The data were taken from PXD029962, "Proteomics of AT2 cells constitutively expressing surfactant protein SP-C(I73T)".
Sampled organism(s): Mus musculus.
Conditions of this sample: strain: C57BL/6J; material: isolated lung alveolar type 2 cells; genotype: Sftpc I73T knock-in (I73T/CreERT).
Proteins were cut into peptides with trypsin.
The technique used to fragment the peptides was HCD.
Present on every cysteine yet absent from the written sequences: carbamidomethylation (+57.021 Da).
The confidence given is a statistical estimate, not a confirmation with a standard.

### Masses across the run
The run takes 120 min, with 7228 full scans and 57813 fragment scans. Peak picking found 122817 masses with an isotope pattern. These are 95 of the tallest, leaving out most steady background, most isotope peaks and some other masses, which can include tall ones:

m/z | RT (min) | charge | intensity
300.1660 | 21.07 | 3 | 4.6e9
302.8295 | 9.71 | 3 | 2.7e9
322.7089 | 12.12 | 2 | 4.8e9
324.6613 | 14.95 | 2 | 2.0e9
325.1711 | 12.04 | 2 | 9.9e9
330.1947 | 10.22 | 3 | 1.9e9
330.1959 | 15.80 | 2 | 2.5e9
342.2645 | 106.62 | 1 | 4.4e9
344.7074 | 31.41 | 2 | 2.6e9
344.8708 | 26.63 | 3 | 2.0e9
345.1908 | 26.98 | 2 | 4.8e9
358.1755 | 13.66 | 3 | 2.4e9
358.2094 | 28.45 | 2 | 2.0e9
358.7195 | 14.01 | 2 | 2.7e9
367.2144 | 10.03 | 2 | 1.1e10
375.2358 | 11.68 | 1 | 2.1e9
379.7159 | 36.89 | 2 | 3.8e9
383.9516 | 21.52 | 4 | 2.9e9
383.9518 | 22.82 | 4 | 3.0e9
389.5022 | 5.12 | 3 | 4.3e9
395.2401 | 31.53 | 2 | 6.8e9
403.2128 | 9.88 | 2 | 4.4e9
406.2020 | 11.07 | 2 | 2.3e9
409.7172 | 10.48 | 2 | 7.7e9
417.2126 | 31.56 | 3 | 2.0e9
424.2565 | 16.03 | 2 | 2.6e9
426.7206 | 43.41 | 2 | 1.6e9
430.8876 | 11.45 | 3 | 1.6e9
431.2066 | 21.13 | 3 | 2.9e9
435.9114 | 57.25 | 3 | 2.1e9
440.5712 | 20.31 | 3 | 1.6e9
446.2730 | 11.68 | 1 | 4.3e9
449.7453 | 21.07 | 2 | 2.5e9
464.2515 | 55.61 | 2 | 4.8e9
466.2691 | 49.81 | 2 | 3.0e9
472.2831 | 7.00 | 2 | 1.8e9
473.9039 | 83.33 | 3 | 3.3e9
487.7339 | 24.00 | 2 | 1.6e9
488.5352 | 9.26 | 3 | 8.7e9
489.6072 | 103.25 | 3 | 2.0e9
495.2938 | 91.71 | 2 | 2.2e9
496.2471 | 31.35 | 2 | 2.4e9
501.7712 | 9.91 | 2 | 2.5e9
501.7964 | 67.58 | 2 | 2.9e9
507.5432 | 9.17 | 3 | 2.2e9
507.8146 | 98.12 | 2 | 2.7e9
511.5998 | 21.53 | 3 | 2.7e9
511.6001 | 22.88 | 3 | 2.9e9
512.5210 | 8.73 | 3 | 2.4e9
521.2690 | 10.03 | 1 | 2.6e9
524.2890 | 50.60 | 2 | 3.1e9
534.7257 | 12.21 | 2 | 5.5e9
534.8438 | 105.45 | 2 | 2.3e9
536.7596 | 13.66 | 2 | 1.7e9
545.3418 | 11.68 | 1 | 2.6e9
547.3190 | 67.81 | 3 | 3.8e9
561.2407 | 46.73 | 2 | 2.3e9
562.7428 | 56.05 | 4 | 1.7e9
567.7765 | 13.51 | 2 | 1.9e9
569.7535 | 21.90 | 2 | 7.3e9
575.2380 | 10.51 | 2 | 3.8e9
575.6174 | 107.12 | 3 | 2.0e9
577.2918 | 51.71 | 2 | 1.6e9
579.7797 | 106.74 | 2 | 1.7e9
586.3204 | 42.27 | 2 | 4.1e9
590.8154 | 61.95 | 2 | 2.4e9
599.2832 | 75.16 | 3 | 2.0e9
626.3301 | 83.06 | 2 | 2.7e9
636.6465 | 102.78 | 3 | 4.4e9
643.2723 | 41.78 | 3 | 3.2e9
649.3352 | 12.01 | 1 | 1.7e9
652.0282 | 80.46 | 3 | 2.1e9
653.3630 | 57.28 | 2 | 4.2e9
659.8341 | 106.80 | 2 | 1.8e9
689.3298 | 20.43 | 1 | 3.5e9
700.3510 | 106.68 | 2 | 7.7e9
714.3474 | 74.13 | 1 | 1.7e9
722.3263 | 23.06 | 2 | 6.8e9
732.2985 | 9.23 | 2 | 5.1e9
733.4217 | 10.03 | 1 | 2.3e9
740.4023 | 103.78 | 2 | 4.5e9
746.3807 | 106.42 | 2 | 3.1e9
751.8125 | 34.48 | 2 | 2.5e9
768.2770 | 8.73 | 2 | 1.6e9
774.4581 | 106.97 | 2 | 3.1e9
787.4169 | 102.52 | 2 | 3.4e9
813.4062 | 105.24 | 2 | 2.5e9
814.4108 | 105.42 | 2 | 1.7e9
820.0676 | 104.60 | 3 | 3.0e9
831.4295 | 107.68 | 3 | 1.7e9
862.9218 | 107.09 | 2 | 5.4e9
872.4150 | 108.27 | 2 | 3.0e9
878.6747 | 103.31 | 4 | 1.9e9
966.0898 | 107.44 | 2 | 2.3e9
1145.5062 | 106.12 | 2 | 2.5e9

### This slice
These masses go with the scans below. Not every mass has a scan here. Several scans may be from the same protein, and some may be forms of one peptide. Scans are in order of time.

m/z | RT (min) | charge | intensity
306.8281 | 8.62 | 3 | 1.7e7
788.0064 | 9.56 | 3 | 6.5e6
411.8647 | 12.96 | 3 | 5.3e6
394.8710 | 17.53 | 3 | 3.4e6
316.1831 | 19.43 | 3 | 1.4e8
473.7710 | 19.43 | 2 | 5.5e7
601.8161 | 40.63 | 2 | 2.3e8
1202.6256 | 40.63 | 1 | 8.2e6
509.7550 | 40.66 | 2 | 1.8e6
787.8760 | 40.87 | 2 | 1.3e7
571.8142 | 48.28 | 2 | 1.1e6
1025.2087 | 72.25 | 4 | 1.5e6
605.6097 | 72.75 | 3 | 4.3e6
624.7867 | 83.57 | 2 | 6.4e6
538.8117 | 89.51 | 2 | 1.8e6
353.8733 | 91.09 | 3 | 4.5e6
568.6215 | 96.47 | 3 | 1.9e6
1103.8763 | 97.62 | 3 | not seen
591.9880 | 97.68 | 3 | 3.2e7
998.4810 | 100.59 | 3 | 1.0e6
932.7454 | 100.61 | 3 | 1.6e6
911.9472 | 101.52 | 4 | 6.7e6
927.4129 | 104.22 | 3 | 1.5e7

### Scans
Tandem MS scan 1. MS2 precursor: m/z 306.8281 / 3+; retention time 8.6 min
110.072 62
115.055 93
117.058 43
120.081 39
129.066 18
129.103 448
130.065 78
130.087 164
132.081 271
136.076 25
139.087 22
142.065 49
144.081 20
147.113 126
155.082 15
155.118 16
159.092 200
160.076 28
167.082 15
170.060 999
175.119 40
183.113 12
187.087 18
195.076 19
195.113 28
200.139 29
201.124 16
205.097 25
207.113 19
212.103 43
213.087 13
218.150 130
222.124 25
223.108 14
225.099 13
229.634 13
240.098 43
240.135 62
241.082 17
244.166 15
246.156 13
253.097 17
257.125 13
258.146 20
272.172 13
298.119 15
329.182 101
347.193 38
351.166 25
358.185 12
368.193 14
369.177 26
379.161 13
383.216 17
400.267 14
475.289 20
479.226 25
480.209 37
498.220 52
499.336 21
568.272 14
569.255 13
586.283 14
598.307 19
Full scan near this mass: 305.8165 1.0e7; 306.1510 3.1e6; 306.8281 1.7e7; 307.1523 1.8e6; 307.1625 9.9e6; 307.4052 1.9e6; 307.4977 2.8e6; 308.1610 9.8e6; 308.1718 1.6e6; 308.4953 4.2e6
Assignment: WQEKEAK
Match probability: 0.98
From: Indolethylamine N-methyltransferase (Inmt, P40936)
Assignments:
  129.103 y1-18
  130.087 y1-17
  147.113 y1
  159.092 imm. W
  200.139 y2-18
  201.124 y2-17
  218.150 y2
  229.634 y4-17^2
  298.119 b2-17
  329.182 y3-18
  347.193 y3
  351.166 b5^2
  358.185 y6-17^2
  475.289 y4

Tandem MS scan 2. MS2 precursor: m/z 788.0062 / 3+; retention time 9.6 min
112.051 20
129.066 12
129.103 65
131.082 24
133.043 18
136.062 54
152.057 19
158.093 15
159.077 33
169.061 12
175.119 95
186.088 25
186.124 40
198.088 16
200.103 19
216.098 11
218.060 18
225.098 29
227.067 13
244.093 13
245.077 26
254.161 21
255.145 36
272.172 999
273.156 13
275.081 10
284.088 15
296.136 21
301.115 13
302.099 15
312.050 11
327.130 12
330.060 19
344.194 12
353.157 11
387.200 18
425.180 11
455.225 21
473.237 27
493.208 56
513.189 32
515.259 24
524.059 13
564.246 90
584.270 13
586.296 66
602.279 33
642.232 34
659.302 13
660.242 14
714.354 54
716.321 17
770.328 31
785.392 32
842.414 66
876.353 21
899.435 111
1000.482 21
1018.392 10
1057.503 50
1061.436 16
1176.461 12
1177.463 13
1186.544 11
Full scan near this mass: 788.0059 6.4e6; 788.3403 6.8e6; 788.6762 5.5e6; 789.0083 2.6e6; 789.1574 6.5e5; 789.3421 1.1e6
Assignment: ASGKEEGGCGQDEGTGGAQAQDPR
Match probability: 0.99
From: Chloride intracellular channel protein 6 (Clic6, Q8BHB9)
Assignments:
  129.066 int(GA)
  131.082 a2
  133.043 imm. C(cam)
  158.093 y1-17
  159.077 b2
  175.119 y1
  186.088 int(GQ)
  186.124 int(GK)
  198.088 b3-18
  200.103 int(AQ)
  216.098 b3
  218.060 int(GC)
  227.067 int(DE-18)
  244.093 int(QD)
  245.077 int(DE)
  254.161 y2-18
  255.145 y2-17
  272.172 y2
  273.156 int(SGK)
  275.081 int(GGC)
  284.088 int(DEG-18)
  301.115 int(GQD)
  302.099 int(DEG)
  344.194 b4
  387.200 y3
  455.225 b5-18
  473.237 b5
  515.259 y4
  584.270 b6-18
  586.296 y5
  602.279 b6
  659.302 b7
  714.354 y6
  716.321 b8
  785.392 y7
  842.414 y8
  876.353 b9
  899.435 y9
  1000.482 y10
  1057.503 y11
  1061.436 b11
  1176.461 b12
  1177.463 b12 M+1
  1186.544 y12

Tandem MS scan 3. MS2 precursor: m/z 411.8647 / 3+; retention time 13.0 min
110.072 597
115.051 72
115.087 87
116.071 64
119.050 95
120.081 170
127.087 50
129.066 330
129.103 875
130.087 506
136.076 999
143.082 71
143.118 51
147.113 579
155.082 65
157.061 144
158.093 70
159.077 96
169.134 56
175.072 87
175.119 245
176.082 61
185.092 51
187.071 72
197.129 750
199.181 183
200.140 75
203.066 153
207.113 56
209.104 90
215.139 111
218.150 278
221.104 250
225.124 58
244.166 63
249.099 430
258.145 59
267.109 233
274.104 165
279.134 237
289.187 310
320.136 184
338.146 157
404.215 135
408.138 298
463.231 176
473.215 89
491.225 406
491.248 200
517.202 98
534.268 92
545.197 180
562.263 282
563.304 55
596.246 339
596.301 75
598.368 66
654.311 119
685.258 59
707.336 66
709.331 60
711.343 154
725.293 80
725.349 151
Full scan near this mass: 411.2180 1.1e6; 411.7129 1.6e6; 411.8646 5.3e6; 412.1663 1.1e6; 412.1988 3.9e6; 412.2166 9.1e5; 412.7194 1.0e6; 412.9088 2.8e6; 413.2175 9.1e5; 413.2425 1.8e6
Assignment: EIEHAYSDAAK
Match probability: 0.99
From: Chloride intracellular channel protein 6 (Clic6, Q8BHB9)
Assignments:
  110.072 imm. H
  129.103 y1-18
  130.087 y1-17
  136.076 imm. Y
  147.113 y1
  200.140 y2-18
  215.139 a2
  218.150 y2
  225.124 b2-18
  274.104 int(SDA)
  289.187 y3
  320.136 int(EHA-18)
  338.146 int(EHA)
  404.215 y4
  491.225 b4-18
  491.248 y5
  562.263 b5-18
  654.311 y6
  707.336 y7-18
  725.349 y7

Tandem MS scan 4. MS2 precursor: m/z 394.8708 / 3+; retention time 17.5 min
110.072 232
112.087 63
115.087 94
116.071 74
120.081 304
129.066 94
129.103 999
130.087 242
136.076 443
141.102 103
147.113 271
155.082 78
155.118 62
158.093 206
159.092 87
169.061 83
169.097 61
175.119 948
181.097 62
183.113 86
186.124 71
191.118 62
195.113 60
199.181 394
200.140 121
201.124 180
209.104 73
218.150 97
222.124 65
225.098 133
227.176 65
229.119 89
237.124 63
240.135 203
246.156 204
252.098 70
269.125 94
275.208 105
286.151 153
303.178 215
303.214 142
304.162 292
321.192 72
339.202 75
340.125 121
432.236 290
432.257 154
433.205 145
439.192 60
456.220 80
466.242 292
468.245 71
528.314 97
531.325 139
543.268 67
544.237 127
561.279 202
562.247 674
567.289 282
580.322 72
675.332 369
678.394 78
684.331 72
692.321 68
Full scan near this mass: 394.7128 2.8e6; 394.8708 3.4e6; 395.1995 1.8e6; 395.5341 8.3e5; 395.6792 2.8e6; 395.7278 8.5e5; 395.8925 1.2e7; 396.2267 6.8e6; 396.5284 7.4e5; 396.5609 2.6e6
Assignment: QKVEMTYQR
Match probability: 0.98
From: UMP-CMP kinase 2, mitochondrial (Cmpk2, Q3U5Q7)
Assignments:
  112.087 imm. R-17
  120.081 b2-18^2
  136.076 imm. Y
  158.093 y1-17
  175.119 y1
  240.135 b2-17
  286.151 y2-17
  303.178 y2
  339.202 b3-17
  466.242 y3
  468.245 b4-17
  567.289 y4

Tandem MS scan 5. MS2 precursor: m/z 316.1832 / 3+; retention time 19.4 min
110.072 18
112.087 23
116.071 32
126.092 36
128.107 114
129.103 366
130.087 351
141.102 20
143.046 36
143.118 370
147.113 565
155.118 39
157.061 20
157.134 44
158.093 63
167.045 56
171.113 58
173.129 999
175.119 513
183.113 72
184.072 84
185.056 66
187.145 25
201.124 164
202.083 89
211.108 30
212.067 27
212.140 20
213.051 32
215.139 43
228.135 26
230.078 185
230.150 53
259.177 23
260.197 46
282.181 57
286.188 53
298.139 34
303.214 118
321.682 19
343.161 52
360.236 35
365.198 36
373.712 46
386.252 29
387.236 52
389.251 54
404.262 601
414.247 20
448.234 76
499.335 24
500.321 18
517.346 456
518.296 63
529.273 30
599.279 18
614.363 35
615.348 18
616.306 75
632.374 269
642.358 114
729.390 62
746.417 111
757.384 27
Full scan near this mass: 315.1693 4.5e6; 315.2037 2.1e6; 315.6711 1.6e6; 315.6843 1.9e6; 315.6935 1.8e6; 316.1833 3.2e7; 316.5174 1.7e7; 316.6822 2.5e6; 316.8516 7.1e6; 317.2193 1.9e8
Assignment: SLNDITKR
Match probability: 0.99
From: ATP synthase peripheral stalk subunit OSCP, mitochondrial (Atp5po, Q9DB20)
Assignments:
  112.087 imm. R-17
  158.093 y1-17
  173.129 a2
  175.119 y1
  183.113 b2-18
  187.145 int(IT-28)
  201.124 b2
  202.083 int(ND-28)
  212.140 int(TK-18)
  215.139 int(IT)
  228.135 int(LN)
  230.078 int(ND)
  230.150 int(TK)
  259.177 y4^2
  286.188 y2-17
  298.139 b3-17
  303.214 y2
  343.161 int(LND)
  365.198 y6-17^2
  373.712 y6^2
  386.252 y3-18
  387.236 y3-17
  404.262 y3
  499.335 y4-18
  500.321 y4-17
  517.346 y4
  614.363 y5-18
  615.348 y5-17
  632.374 y5
  729.390 y6-17
  746.417 y6

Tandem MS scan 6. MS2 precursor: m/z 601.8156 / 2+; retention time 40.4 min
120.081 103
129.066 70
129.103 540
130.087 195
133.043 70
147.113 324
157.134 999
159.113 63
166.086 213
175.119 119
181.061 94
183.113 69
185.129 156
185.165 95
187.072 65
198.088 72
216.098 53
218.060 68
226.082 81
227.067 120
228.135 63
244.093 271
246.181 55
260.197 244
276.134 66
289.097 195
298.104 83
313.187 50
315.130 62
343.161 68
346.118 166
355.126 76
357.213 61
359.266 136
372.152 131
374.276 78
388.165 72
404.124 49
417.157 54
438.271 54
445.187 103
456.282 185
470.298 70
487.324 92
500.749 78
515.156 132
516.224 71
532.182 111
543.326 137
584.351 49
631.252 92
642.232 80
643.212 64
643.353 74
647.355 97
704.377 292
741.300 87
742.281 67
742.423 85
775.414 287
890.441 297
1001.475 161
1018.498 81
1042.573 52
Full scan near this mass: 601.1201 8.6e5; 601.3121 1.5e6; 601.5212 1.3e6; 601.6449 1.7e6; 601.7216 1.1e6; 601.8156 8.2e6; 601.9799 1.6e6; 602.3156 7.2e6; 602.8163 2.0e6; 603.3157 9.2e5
Assignment: AIQDAGCQVLK
Match probability: 0.99
From: Indolethylamine N-methyltransferase (Inmt, P40936)
Assignments:
  129.066 int(AG)
  129.103 y1-18
  130.087 y1-17
  133.043 imm. C(cam)
  147.113 y1
  157.134 a2
  185.129 b2
  187.072 int(DA)
  216.098 int(QD-28)
  218.060 int(GC)
  228.135 int(QV)
  244.093 int(QD)
  260.197 y2
  289.097 int(CQ)
  313.187 b3
  315.130 int(QDA)
  346.118 int(GCQ)
  359.266 y3
  372.152 int(QDAG)
  388.165 int(CQV)
  404.124 int(DAGC)
  417.157 int(AGCQ)
  445.187 int(GCQV)
  470.298 y4-17
  487.324 y4
  500.749 y9-18^2
  647.355 y5
  704.377 y6
  775.414 y7
  890.441 y8
  1001.475 y9-17
  1018.498 y9

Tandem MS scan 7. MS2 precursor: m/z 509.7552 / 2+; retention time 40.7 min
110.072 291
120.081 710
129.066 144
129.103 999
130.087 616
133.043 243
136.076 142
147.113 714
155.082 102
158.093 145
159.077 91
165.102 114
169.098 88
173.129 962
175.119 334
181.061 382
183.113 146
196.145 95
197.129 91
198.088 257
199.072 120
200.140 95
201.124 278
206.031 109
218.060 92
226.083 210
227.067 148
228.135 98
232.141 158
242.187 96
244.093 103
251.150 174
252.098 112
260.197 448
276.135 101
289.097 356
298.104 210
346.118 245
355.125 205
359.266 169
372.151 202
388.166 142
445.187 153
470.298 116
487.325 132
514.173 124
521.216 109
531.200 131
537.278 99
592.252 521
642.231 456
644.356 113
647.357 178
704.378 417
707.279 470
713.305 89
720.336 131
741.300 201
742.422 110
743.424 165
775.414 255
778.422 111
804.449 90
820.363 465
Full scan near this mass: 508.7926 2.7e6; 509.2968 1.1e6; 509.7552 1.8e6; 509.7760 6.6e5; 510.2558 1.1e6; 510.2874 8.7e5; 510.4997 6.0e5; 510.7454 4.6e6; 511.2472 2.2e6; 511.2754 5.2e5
Compared with scan 6, this peptide measures about 184.12 Da lighter. The two peak together, so the shorter may have broken off the longer in the ion source. Shared peaks include scan 6's y1, y2, y3, y4, y5, y6 and y7.
Assignment: QDAGCQVLK
Match probability: 0.99
From: Indolethylamine N-methyltransferase (Inmt, P40936)
Assignments:
  129.103 y1-18
  130.087 y1-17
  133.043 imm. C(cam)
  147.113 y1
  226.083 b2-18
  227.067 b2-17
  242.187 y2-18
  244.093 b2
  260.197 y2
  289.097 int(AGC)
  298.104 b3-17
  346.118 int(GCQ)
  355.125 b4-17
  359.266 y3
  372.151 b4
  388.166 int(CQV)
  445.187 int(GCQV)
  470.298 y4-17
  487.325 y4
  514.173 b5-18
  642.231 b6-18
  647.357 y5
  704.378 y6
  741.300 b7-18
  775.414 y7

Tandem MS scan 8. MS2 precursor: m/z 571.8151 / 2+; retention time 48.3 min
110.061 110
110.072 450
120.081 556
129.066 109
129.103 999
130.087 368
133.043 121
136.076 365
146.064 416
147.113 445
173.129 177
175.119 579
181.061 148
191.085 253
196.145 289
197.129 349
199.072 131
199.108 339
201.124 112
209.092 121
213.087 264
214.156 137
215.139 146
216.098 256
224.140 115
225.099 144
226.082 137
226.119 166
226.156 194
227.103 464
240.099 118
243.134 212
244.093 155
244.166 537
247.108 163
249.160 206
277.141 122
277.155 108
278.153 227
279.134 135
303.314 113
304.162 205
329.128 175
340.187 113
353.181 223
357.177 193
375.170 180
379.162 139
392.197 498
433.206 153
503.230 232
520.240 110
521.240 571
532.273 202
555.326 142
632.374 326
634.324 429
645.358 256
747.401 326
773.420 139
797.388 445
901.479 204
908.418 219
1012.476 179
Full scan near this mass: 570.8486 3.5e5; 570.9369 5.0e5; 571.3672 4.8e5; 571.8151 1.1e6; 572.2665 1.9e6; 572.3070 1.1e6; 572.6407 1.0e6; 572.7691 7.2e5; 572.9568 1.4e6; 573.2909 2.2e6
Assignment: QLQQLVEER
Match probability: 0.90
From: Cilia- and flagella-associated protein 119 (Cfap119, Q6NZQ0)
Assignments:
  175.119 y1
  214.156 a2
  224.140 b2-18
  304.162 y2
  353.181 b3-17
  433.206 y3
  532.273 y4
  645.358 y5
  773.420 y6
  901.479 y7
Likely interfering peptide: MSQYLENMK [z=2] - y1 147.113, y2 278.153, y3 392.197, y4 521.240, y5 634.324, y6 797.388, y8 1012.476

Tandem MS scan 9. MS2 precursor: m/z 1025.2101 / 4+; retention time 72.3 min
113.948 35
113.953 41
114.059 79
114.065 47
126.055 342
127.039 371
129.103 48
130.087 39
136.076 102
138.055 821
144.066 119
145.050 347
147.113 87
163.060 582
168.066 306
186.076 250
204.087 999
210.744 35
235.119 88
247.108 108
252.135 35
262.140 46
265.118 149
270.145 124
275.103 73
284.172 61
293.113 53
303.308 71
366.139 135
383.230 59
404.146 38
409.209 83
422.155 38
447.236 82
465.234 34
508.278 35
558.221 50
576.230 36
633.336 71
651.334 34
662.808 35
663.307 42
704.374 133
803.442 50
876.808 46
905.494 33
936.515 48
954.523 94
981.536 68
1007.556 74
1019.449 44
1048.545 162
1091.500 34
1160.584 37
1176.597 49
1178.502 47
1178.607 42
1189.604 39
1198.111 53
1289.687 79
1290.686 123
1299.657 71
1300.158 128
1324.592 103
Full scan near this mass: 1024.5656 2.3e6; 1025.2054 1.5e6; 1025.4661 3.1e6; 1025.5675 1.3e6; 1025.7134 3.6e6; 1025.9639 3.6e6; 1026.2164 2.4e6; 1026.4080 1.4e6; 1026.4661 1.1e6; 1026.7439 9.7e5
Assignment: VSTLYANN[Glycan:HexNAc2Hex8]GSVLQGSTVASVYHK
Match probability: 0.90
From: Serum paraoxonase/lactonase 3 (Pon3, Q62087)
Assignments:
  129.103 y1-18
  130.087 y1-17
  136.076 imm. Y
  138.055 oxonium HexNAc fragment
  144.066 oxonium HexNAc fragment
  147.113 y1
  168.066 oxonium HexNAc-2H2O
  186.076 oxonium HexNAc-H2O
  204.087 oxonium HexNAc
  270.145 b3-18
  284.172 y2
  366.139 oxonium HexHexNAc
  383.230 b4-18
  447.236 y3
  465.234 int(STLY)
  633.336 y5
  704.374 y6
  803.442 y7
  1048.545 y10
  1176.597 y11
  1198.111 Y0^2
  1289.687 y12
  1290.686 y12 M+1
  1299.657 Y1^2
  1300.158 Y1^2 M+1

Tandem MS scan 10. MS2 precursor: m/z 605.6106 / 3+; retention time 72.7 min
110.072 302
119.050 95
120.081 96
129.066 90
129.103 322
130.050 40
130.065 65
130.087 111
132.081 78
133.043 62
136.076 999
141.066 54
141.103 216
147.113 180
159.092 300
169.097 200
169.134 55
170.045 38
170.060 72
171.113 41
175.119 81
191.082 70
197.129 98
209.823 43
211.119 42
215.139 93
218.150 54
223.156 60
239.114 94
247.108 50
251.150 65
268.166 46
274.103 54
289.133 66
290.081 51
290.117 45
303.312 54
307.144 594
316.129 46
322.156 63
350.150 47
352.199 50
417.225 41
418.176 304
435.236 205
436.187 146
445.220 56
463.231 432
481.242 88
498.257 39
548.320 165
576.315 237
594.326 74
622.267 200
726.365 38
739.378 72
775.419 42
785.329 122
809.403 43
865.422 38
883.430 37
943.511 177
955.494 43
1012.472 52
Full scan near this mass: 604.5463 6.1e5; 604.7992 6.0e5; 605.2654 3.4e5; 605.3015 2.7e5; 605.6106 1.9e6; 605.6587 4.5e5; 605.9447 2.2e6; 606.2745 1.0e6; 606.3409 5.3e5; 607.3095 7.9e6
Assignment: ELTHIYSGEYWECK
Match probability: 0.99
From: Oxysterol-binding protein 1 (Osbp, Q3B7Z2)
Assignments:
  110.072 imm. H
  129.103 y1-18
  130.087 y1-17
  133.043 imm. C(cam)
  136.076 imm. Y
  147.113 y1
  159.092 imm. W
  211.119 int(TH-28)
  215.139 a2
  223.156 int(HI-28)
  239.114 int(TH)
  251.150 int(HI)
  274.103 int(SGE)
  289.133 y2-18
  290.081 int(EC)
  290.117 y2-17
  307.144 y2
  316.129 int(WE)
  322.156 int(YW-28)
  350.150 int(YW)
  352.199 int(LTH)
  418.176 y3-18
  436.187 y3
  463.231 b4-18
  481.242 b4
  576.315 b5-18
  594.326 b5
  622.267 y4
  739.378 b6-18
  785.329 y5
  883.430 b8-18
  1012.472 b9-18

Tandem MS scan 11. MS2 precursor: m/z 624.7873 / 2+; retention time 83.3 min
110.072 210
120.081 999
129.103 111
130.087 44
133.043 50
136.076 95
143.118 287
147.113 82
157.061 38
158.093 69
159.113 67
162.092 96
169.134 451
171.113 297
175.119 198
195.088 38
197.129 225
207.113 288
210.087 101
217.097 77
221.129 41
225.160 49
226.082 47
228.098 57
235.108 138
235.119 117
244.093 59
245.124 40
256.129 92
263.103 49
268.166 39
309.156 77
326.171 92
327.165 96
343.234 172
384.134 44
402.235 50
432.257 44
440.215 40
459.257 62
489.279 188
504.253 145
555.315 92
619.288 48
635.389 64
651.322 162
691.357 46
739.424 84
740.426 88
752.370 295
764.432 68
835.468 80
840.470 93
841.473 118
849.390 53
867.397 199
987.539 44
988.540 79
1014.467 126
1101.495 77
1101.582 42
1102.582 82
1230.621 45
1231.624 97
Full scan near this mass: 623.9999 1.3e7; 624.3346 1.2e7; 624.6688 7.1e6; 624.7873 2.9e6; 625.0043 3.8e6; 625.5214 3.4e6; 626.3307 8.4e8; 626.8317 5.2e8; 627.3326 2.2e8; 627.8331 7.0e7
Assignment: FSFDTFSNQR
Match probability: 0.99
From: Aldehyde dehydrogenase family 3 member B1 (Aldh3b1, Q80VQ0) (or a close relative)
Assignments:
  120.081 imm. F
  158.093 y1-17
  175.119 y1
  207.113 a2
  217.097 b2-18
  235.108 b2
  504.253 y4
  651.322 y5
  752.370 y6
  849.390 y7-18
  867.397 y7
  1014.467 y8
  1101.495 y9
Likely interfering peptide: VASSVPVENFTIHGGLSR [z=3] - b2 171.113, y4 432.257, y5 489.279, y7 739.424, y8 840.470, y9 987.539, y10 1101.582, y11 1230.621

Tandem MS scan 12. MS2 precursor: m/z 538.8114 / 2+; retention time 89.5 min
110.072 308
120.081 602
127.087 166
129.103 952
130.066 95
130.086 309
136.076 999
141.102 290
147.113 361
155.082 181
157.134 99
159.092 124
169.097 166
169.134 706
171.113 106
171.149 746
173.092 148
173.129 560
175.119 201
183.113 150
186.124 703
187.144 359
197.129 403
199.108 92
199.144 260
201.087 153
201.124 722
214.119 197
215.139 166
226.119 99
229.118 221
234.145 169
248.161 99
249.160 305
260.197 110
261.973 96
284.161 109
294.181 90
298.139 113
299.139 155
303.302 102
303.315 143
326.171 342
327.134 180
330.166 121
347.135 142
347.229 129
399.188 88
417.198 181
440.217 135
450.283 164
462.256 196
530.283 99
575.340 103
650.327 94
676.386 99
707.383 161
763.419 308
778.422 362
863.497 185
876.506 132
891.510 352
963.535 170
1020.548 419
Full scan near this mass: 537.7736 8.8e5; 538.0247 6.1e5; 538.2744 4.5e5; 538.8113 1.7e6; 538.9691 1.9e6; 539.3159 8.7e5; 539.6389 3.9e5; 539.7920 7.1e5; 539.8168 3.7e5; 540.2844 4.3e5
Assignment: ISLSTLDLSK
Match probability: 0.90
From: Ubiquinone biosynthesis protein COQ4 homolog, mitochondrial (Coq4, Q8BGB8)
Assignments:
  129.103 y1-18
  130.086 y1-17
  147.113 y1
  173.129 a2
  183.113 b2-18
  201.124 b2
  234.145 y2
  330.166 int(TLD)
  347.229 y3
  417.198 int(STLD)
  462.256 y4
  575.340 y5
  676.386 y6
  763.419 y7
  876.506 y8
  963.535 y9

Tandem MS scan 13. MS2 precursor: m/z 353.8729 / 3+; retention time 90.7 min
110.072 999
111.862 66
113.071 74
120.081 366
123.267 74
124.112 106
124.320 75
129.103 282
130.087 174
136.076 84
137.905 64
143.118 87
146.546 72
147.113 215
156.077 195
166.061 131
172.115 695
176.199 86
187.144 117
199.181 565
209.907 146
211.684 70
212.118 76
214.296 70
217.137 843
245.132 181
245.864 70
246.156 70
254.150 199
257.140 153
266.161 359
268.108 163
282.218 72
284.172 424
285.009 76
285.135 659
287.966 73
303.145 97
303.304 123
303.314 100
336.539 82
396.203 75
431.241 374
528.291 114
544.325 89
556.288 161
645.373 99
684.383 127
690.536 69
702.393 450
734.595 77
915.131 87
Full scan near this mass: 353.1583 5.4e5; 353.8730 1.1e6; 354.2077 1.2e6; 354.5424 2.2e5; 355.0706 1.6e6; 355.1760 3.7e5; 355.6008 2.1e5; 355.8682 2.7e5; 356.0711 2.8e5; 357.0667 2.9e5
Assignment: MLIGTIFHK
Match probability: 0.99
From: Serum paraoxonase/lactonase 3 (Pon3, Q62087)
Assignments:
  110.072 imm. H
  120.081 imm. F
  129.103 y1-18
  130.087 y1-17
  147.113 y1
  217.137 a2
  245.132 b2
  257.140 int(FH-28)
  266.161 y2-18
  284.172 y2
  285.135 int(FH)
  431.241 y3
  544.325 y4
  645.373 y5
  684.383 y6-18
  702.393 y6

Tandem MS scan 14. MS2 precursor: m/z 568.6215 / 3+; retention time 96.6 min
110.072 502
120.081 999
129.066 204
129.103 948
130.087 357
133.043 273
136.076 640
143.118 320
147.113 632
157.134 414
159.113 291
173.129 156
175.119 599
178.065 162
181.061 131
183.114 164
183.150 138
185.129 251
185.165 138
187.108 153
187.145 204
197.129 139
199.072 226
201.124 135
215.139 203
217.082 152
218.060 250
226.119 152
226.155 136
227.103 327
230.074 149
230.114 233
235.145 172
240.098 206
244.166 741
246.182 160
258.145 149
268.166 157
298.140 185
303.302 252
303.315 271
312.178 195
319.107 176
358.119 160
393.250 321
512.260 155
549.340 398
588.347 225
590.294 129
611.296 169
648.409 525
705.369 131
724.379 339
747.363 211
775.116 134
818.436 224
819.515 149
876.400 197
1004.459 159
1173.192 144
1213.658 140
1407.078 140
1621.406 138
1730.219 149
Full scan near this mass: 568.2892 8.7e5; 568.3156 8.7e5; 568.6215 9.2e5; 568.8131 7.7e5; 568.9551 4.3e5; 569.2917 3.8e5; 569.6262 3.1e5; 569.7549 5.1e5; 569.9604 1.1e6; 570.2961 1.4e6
Assignment: unidentified

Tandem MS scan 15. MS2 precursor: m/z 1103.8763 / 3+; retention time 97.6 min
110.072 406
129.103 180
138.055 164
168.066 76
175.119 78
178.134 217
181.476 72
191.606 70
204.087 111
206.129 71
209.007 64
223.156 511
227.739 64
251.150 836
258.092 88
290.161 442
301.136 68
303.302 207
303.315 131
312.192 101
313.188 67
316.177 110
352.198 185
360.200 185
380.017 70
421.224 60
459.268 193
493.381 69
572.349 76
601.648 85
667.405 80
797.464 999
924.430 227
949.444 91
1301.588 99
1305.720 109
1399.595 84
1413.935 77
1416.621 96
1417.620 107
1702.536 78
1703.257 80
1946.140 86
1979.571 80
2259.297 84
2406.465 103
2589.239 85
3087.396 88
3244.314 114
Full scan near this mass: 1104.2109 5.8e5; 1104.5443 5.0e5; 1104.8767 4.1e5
Assignment: HLTPITLELGGKNPCYVDDNCDPQIVANR
Match probability: 0.90
From: Aldehyde dehydrogenase family 3 member B1 (Aldh3b1, Q80VQ0)
Assignments:
  110.072 imm. H
  175.119 y1
  223.156 a2
  251.150 b2
  258.092 int(PC)
  312.192 int(LTP)
  352.198 b3
  360.200 y3
  459.268 y4
  572.349 y5
  667.405 int(PITLEL)
  797.464 y7
  1301.588 y11
  1399.595 y12-17
  1416.621 y12
  1417.620 y12 M+1

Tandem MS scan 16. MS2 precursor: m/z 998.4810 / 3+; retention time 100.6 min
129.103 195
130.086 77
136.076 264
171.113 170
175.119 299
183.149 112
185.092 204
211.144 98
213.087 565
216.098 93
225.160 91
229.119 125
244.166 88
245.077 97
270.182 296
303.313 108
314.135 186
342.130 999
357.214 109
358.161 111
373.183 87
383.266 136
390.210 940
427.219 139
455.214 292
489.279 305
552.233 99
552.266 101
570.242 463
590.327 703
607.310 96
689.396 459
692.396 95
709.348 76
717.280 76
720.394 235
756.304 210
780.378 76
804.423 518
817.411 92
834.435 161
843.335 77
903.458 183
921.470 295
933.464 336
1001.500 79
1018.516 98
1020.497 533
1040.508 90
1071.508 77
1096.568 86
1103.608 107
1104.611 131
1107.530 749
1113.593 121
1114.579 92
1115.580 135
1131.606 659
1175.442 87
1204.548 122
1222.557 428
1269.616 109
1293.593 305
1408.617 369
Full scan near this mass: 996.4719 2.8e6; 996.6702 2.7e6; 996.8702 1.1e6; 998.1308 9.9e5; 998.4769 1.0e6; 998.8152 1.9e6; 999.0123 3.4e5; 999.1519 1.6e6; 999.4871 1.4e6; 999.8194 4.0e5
Assignment: KLDSYLNSPLPDEIDADSSEDVTVSQR
Match probability: 0.99
From: Chloride intracellular channel protein 6 (Clic6, Q8BHB9)
Assignments:
  136.076 imm. Y
  175.119 y1
  183.149 int(PL-28)
  185.092 int(SP)
  211.144 int(PL)
  213.087 int(PD)
  216.098 int(SQ)
  225.160 b2-17
  229.119 int(LD)
  245.077 int(DE)
  342.130 int(PDE)
  357.214 b3
  358.161 int(DEI)
  373.183 y3-17
  390.210 y3
  427.219 b4-17
  455.214 int(LPDE)
  489.279 y4
  552.266 int(PLPDE)
  570.242 int(PDEID)
  590.327 y5
  607.310 b5
  689.396 y6
  692.396 a6
  720.394 b6
  804.423 y7
  817.411 b7-17
  834.435 b7
  903.458 b8-18
  921.470 b8
  933.464 y8
  1001.500 b9-17
  1018.516 b9
  1020.497 y9
  1103.608 a10
  1104.611 a10 M+1
  1107.530 y10
  1113.593 b10-18
  1114.579 b10-17
  1131.606 b10
  1204.548 y11-18
  1222.557 y11
  1293.593 y12
  1408.617 y13

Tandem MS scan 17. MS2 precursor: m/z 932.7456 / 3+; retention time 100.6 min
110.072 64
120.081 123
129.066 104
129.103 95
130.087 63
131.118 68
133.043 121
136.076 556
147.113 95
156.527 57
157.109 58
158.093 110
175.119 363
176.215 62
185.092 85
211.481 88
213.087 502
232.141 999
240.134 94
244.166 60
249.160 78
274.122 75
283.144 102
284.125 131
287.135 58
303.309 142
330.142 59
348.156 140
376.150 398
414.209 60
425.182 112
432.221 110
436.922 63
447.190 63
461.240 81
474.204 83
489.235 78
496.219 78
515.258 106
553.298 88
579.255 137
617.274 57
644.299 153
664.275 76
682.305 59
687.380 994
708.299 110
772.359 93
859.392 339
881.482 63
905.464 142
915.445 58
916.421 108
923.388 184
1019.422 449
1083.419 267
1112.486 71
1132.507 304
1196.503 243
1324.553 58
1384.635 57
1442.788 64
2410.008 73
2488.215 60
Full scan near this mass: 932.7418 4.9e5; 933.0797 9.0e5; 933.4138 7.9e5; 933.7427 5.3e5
Assignment: YFNAGQTCVAPDYILCSQEM[Oxidation]QER
Match probability: 0.99
From: Aldehyde dehydrogenase family 3 member B1 (Aldh3b1, Q80VQ0) (or a close relative)
Assignments:
  120.081 imm. F
  133.043 imm. C(cam)
  136.076 imm. Y
  157.109 y1-18
  158.093 y1-17
  175.119 y1
  283.144 a2
  284.125 int(APD)
  287.135 y2-17
  376.150 int(PDY)
  414.209 y3-18
  425.182 b3
  432.221 y3
  447.190 int(APDY)
  489.235 int(PDYI)
  496.219 b4
  515.258 y4-64
  579.255 y4
  644.299 y5-64
  664.275 b6-17
  708.299 y5
  772.359 y6-64
  859.392 y7-64
  923.388 y7
  1019.422 y8-64
  1083.419 y8
  1112.486 b10
  1132.507 y9-64
  1196.503 y9
  1324.553 b12

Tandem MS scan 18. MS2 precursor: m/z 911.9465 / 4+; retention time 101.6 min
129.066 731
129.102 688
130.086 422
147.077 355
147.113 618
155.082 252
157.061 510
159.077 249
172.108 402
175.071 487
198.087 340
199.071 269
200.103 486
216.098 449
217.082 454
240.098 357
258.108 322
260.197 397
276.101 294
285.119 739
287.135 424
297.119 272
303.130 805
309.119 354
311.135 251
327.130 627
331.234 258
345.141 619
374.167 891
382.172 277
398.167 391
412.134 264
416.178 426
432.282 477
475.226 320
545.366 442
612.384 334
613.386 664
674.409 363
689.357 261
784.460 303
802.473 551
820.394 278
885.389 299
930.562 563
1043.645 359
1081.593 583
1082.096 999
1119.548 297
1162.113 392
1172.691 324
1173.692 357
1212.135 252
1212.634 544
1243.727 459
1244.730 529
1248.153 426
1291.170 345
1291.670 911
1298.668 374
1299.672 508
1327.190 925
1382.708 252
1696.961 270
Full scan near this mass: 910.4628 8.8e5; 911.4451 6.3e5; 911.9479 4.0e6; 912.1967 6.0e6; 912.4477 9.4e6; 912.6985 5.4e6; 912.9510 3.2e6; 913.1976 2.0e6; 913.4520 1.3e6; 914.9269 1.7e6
Assignment: SSQASGMSEQASATCPPRDPEQVAELKQELTALK
Match probability: 0.99
From: General vesicular transport factor p115 (Uso1, Q9Z1Z0)
Assignments:
  129.102 y1-18
  130.086 y1-17
  147.077 a2
  147.113 y1
  157.061 b2-18
  175.071 b2
  198.087 int(ASG-18)
  216.098 int(ASG)
  260.197 y2
  276.101 int(SGM)
  285.119 b3-18
  287.135 int(SQA)
  303.130 b3
  327.130 int(SEQ-18)
  331.234 y3
  345.141 int(SEQ)
  374.167 b4
  416.178 int(SEQA)
  432.282 y4
  545.366 y5
  674.409 y6
  784.460 y7-18
  802.473 y7
  930.562 y8
  1043.645 y9
  1081.593 y19^2
  1082.096 y19^2 M+1
  1172.691 y10
  1173.692 y10 M+1
  1212.135 y21^2
  1212.634 y21^2 M+1
  1243.727 y11
  1244.730 y11 M+1
  1291.170 y23^2
  1291.670 y23^2 M+1
  1696.961 y15

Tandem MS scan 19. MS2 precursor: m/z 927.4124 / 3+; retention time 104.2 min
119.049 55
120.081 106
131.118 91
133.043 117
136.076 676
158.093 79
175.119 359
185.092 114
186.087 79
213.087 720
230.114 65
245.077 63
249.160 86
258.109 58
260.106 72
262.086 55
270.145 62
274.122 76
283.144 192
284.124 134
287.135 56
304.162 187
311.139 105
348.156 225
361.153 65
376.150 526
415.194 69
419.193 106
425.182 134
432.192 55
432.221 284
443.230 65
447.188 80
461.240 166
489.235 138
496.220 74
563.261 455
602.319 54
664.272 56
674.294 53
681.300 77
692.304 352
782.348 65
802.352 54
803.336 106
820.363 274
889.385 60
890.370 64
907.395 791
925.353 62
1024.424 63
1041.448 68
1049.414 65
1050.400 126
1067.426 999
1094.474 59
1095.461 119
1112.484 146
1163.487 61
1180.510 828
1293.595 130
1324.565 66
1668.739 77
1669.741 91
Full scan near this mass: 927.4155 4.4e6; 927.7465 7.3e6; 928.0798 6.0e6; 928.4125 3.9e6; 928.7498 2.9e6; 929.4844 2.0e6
Relative to scan 17, this peptide measures about 16.00 Da lighter. The peaks in common include that scan's b3, b4, b10, b12, y1 and y3. Shifted by that mass: scan 17's y4 to 563.261, y5 to 692.304, y7 to 907.395, y8 to 1067.426, y9 to 1180.510.
Assignment: YFNAGQTCVAPDYILCSQEMQER
Match probability: 0.99
From: Aldehyde dehydrogenase family 3 member B1 (Aldh3b1, Q80VQ0) (or a close relative)
Assignments:
  120.081 imm. F
  133.043 imm. C(cam)
  136.076 imm. Y
  158.093 y1-17
  175.119 y1
  185.092 int(PD-28)
  186.087 int(NA)
  213.087 int(PD)
  230.114 int(QT)
  258.109 int(QE)
  260.106 int(CV)
  262.086 int(TC)
  274.122 int(LC)
  283.144 a2
  284.124 int(APD)
  287.135 y2-17
  304.162 y2
  311.139 b2
  361.153 int(TCV)
  376.150 int(PDY)
  415.194 y3-17
  425.182 b3
  432.192 int(TCVA)
  432.221 y3
  447.188 int(APDY)
  489.235 int(PDYI)
  496.220 b4
  563.261 y4
  602.319 int(PDYIL)
  664.272 b6-17
  674.294 y5-18
  681.300 b6
  692.304 y5
  782.348 b7
  802.352 y6-18
  803.336 y6-17
  820.363 y6
  889.385 y7-18
  890.370 y7-17
  907.395 y7
  925.353 b8-17
  1024.424 b9-17
  1041.448 b9
  1049.414 y8-18
  1050.400 y8-17
  1067.426 y8
  1094.474 b10-18
  1095.461 b10-17
  1112.484 b10
  1163.487 y9-17
  1180.510 y9
  1293.595 y10
  1324.565 b12
  1668.739 y13
  1669.741 y13 M+1

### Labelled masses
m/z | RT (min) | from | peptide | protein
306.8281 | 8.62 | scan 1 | WQEKEAK | Inmt
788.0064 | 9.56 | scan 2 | ASGKEEGGCGQDEGTGGAQAQDPR | Clic6
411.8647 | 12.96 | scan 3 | EIEHAYSDAAK | Clic6
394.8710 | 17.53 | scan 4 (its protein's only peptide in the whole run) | QKVEMTYQR | Cmpk2 (rests on one peptide)
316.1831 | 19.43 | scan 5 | SLNDITKR | Atp5po
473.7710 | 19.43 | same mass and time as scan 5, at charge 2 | SLNDITKR | Atp5po
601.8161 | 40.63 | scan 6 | AIQDAGCQVLK | Inmt
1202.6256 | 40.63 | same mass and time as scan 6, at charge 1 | AIQDAGCQVLK | Inmt
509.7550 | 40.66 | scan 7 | QDAGCQVLK | Inmt
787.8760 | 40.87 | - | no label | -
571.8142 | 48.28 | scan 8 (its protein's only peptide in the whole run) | QLQQLVEER | Cfap119 (rests on one peptide)
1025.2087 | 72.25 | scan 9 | VSTLYANN[Glycan:HexNAc2Hex8]GSVLQGSTVASVYHK | Pon3
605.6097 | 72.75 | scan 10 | ELTHIYSGEYWECK | Osbp
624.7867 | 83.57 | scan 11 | FSFDTFSNQR | Aldh3b1 (or a close relative)
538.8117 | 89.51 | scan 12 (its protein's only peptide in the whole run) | ISLSTLDLSK | Coq4 (rests on one peptide)
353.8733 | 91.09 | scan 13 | MLIGTIFHK | Pon3
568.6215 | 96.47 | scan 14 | no label | -
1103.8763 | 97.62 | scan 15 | HLTPITLELGGKNPCYVDDNCDPQIVANR | Aldh3b1
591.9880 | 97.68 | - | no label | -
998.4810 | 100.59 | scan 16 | KLDSYLNSPLPDEIDADSSEDVTVSQR | Clic6
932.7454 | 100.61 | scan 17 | YFNAGQTCVAPDYILCSQEM[Oxidation]QER | Aldh3b1 (or a close relative)
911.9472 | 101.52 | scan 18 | SSQASGMSEQASATCPPRDPEQVAELKQELTALK | Uso1
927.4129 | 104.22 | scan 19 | YFNAGQTCVAPDYILCSQEMQER | Aldh3b1 (or a close relative)

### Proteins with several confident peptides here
- Scans 1, 6 and 7: 3 peptides of Indolethylamine N-methyltransferase (Inmt, P40936). These scans cover residues 125-131 and 225-235 of its 264 residues.
- Scans 2, 3 and 16: 3 peptides of Chloride intracellular channel protein 6 (Clic6, Q8BHB9). These scans cover residues 58-81, 494-520 and 583-593 of its 596 residues.
- Scans 9 and 13: 2 peptides of Serum paraoxonase/lactonase 3 (Pon3, Q62087). These scans cover residues 316-338 and 340-348 of its 354 residues.
- Scans 11, 15, 17 and 19: 3 peptides of Aldehyde dehydrogenase family 3 member B1 (Aldh3b1, Q80VQ0). These scans cover residues 203-231, 237-259 and 417-426 of its 468 residues. 2 of the peptides could also come from a close relative.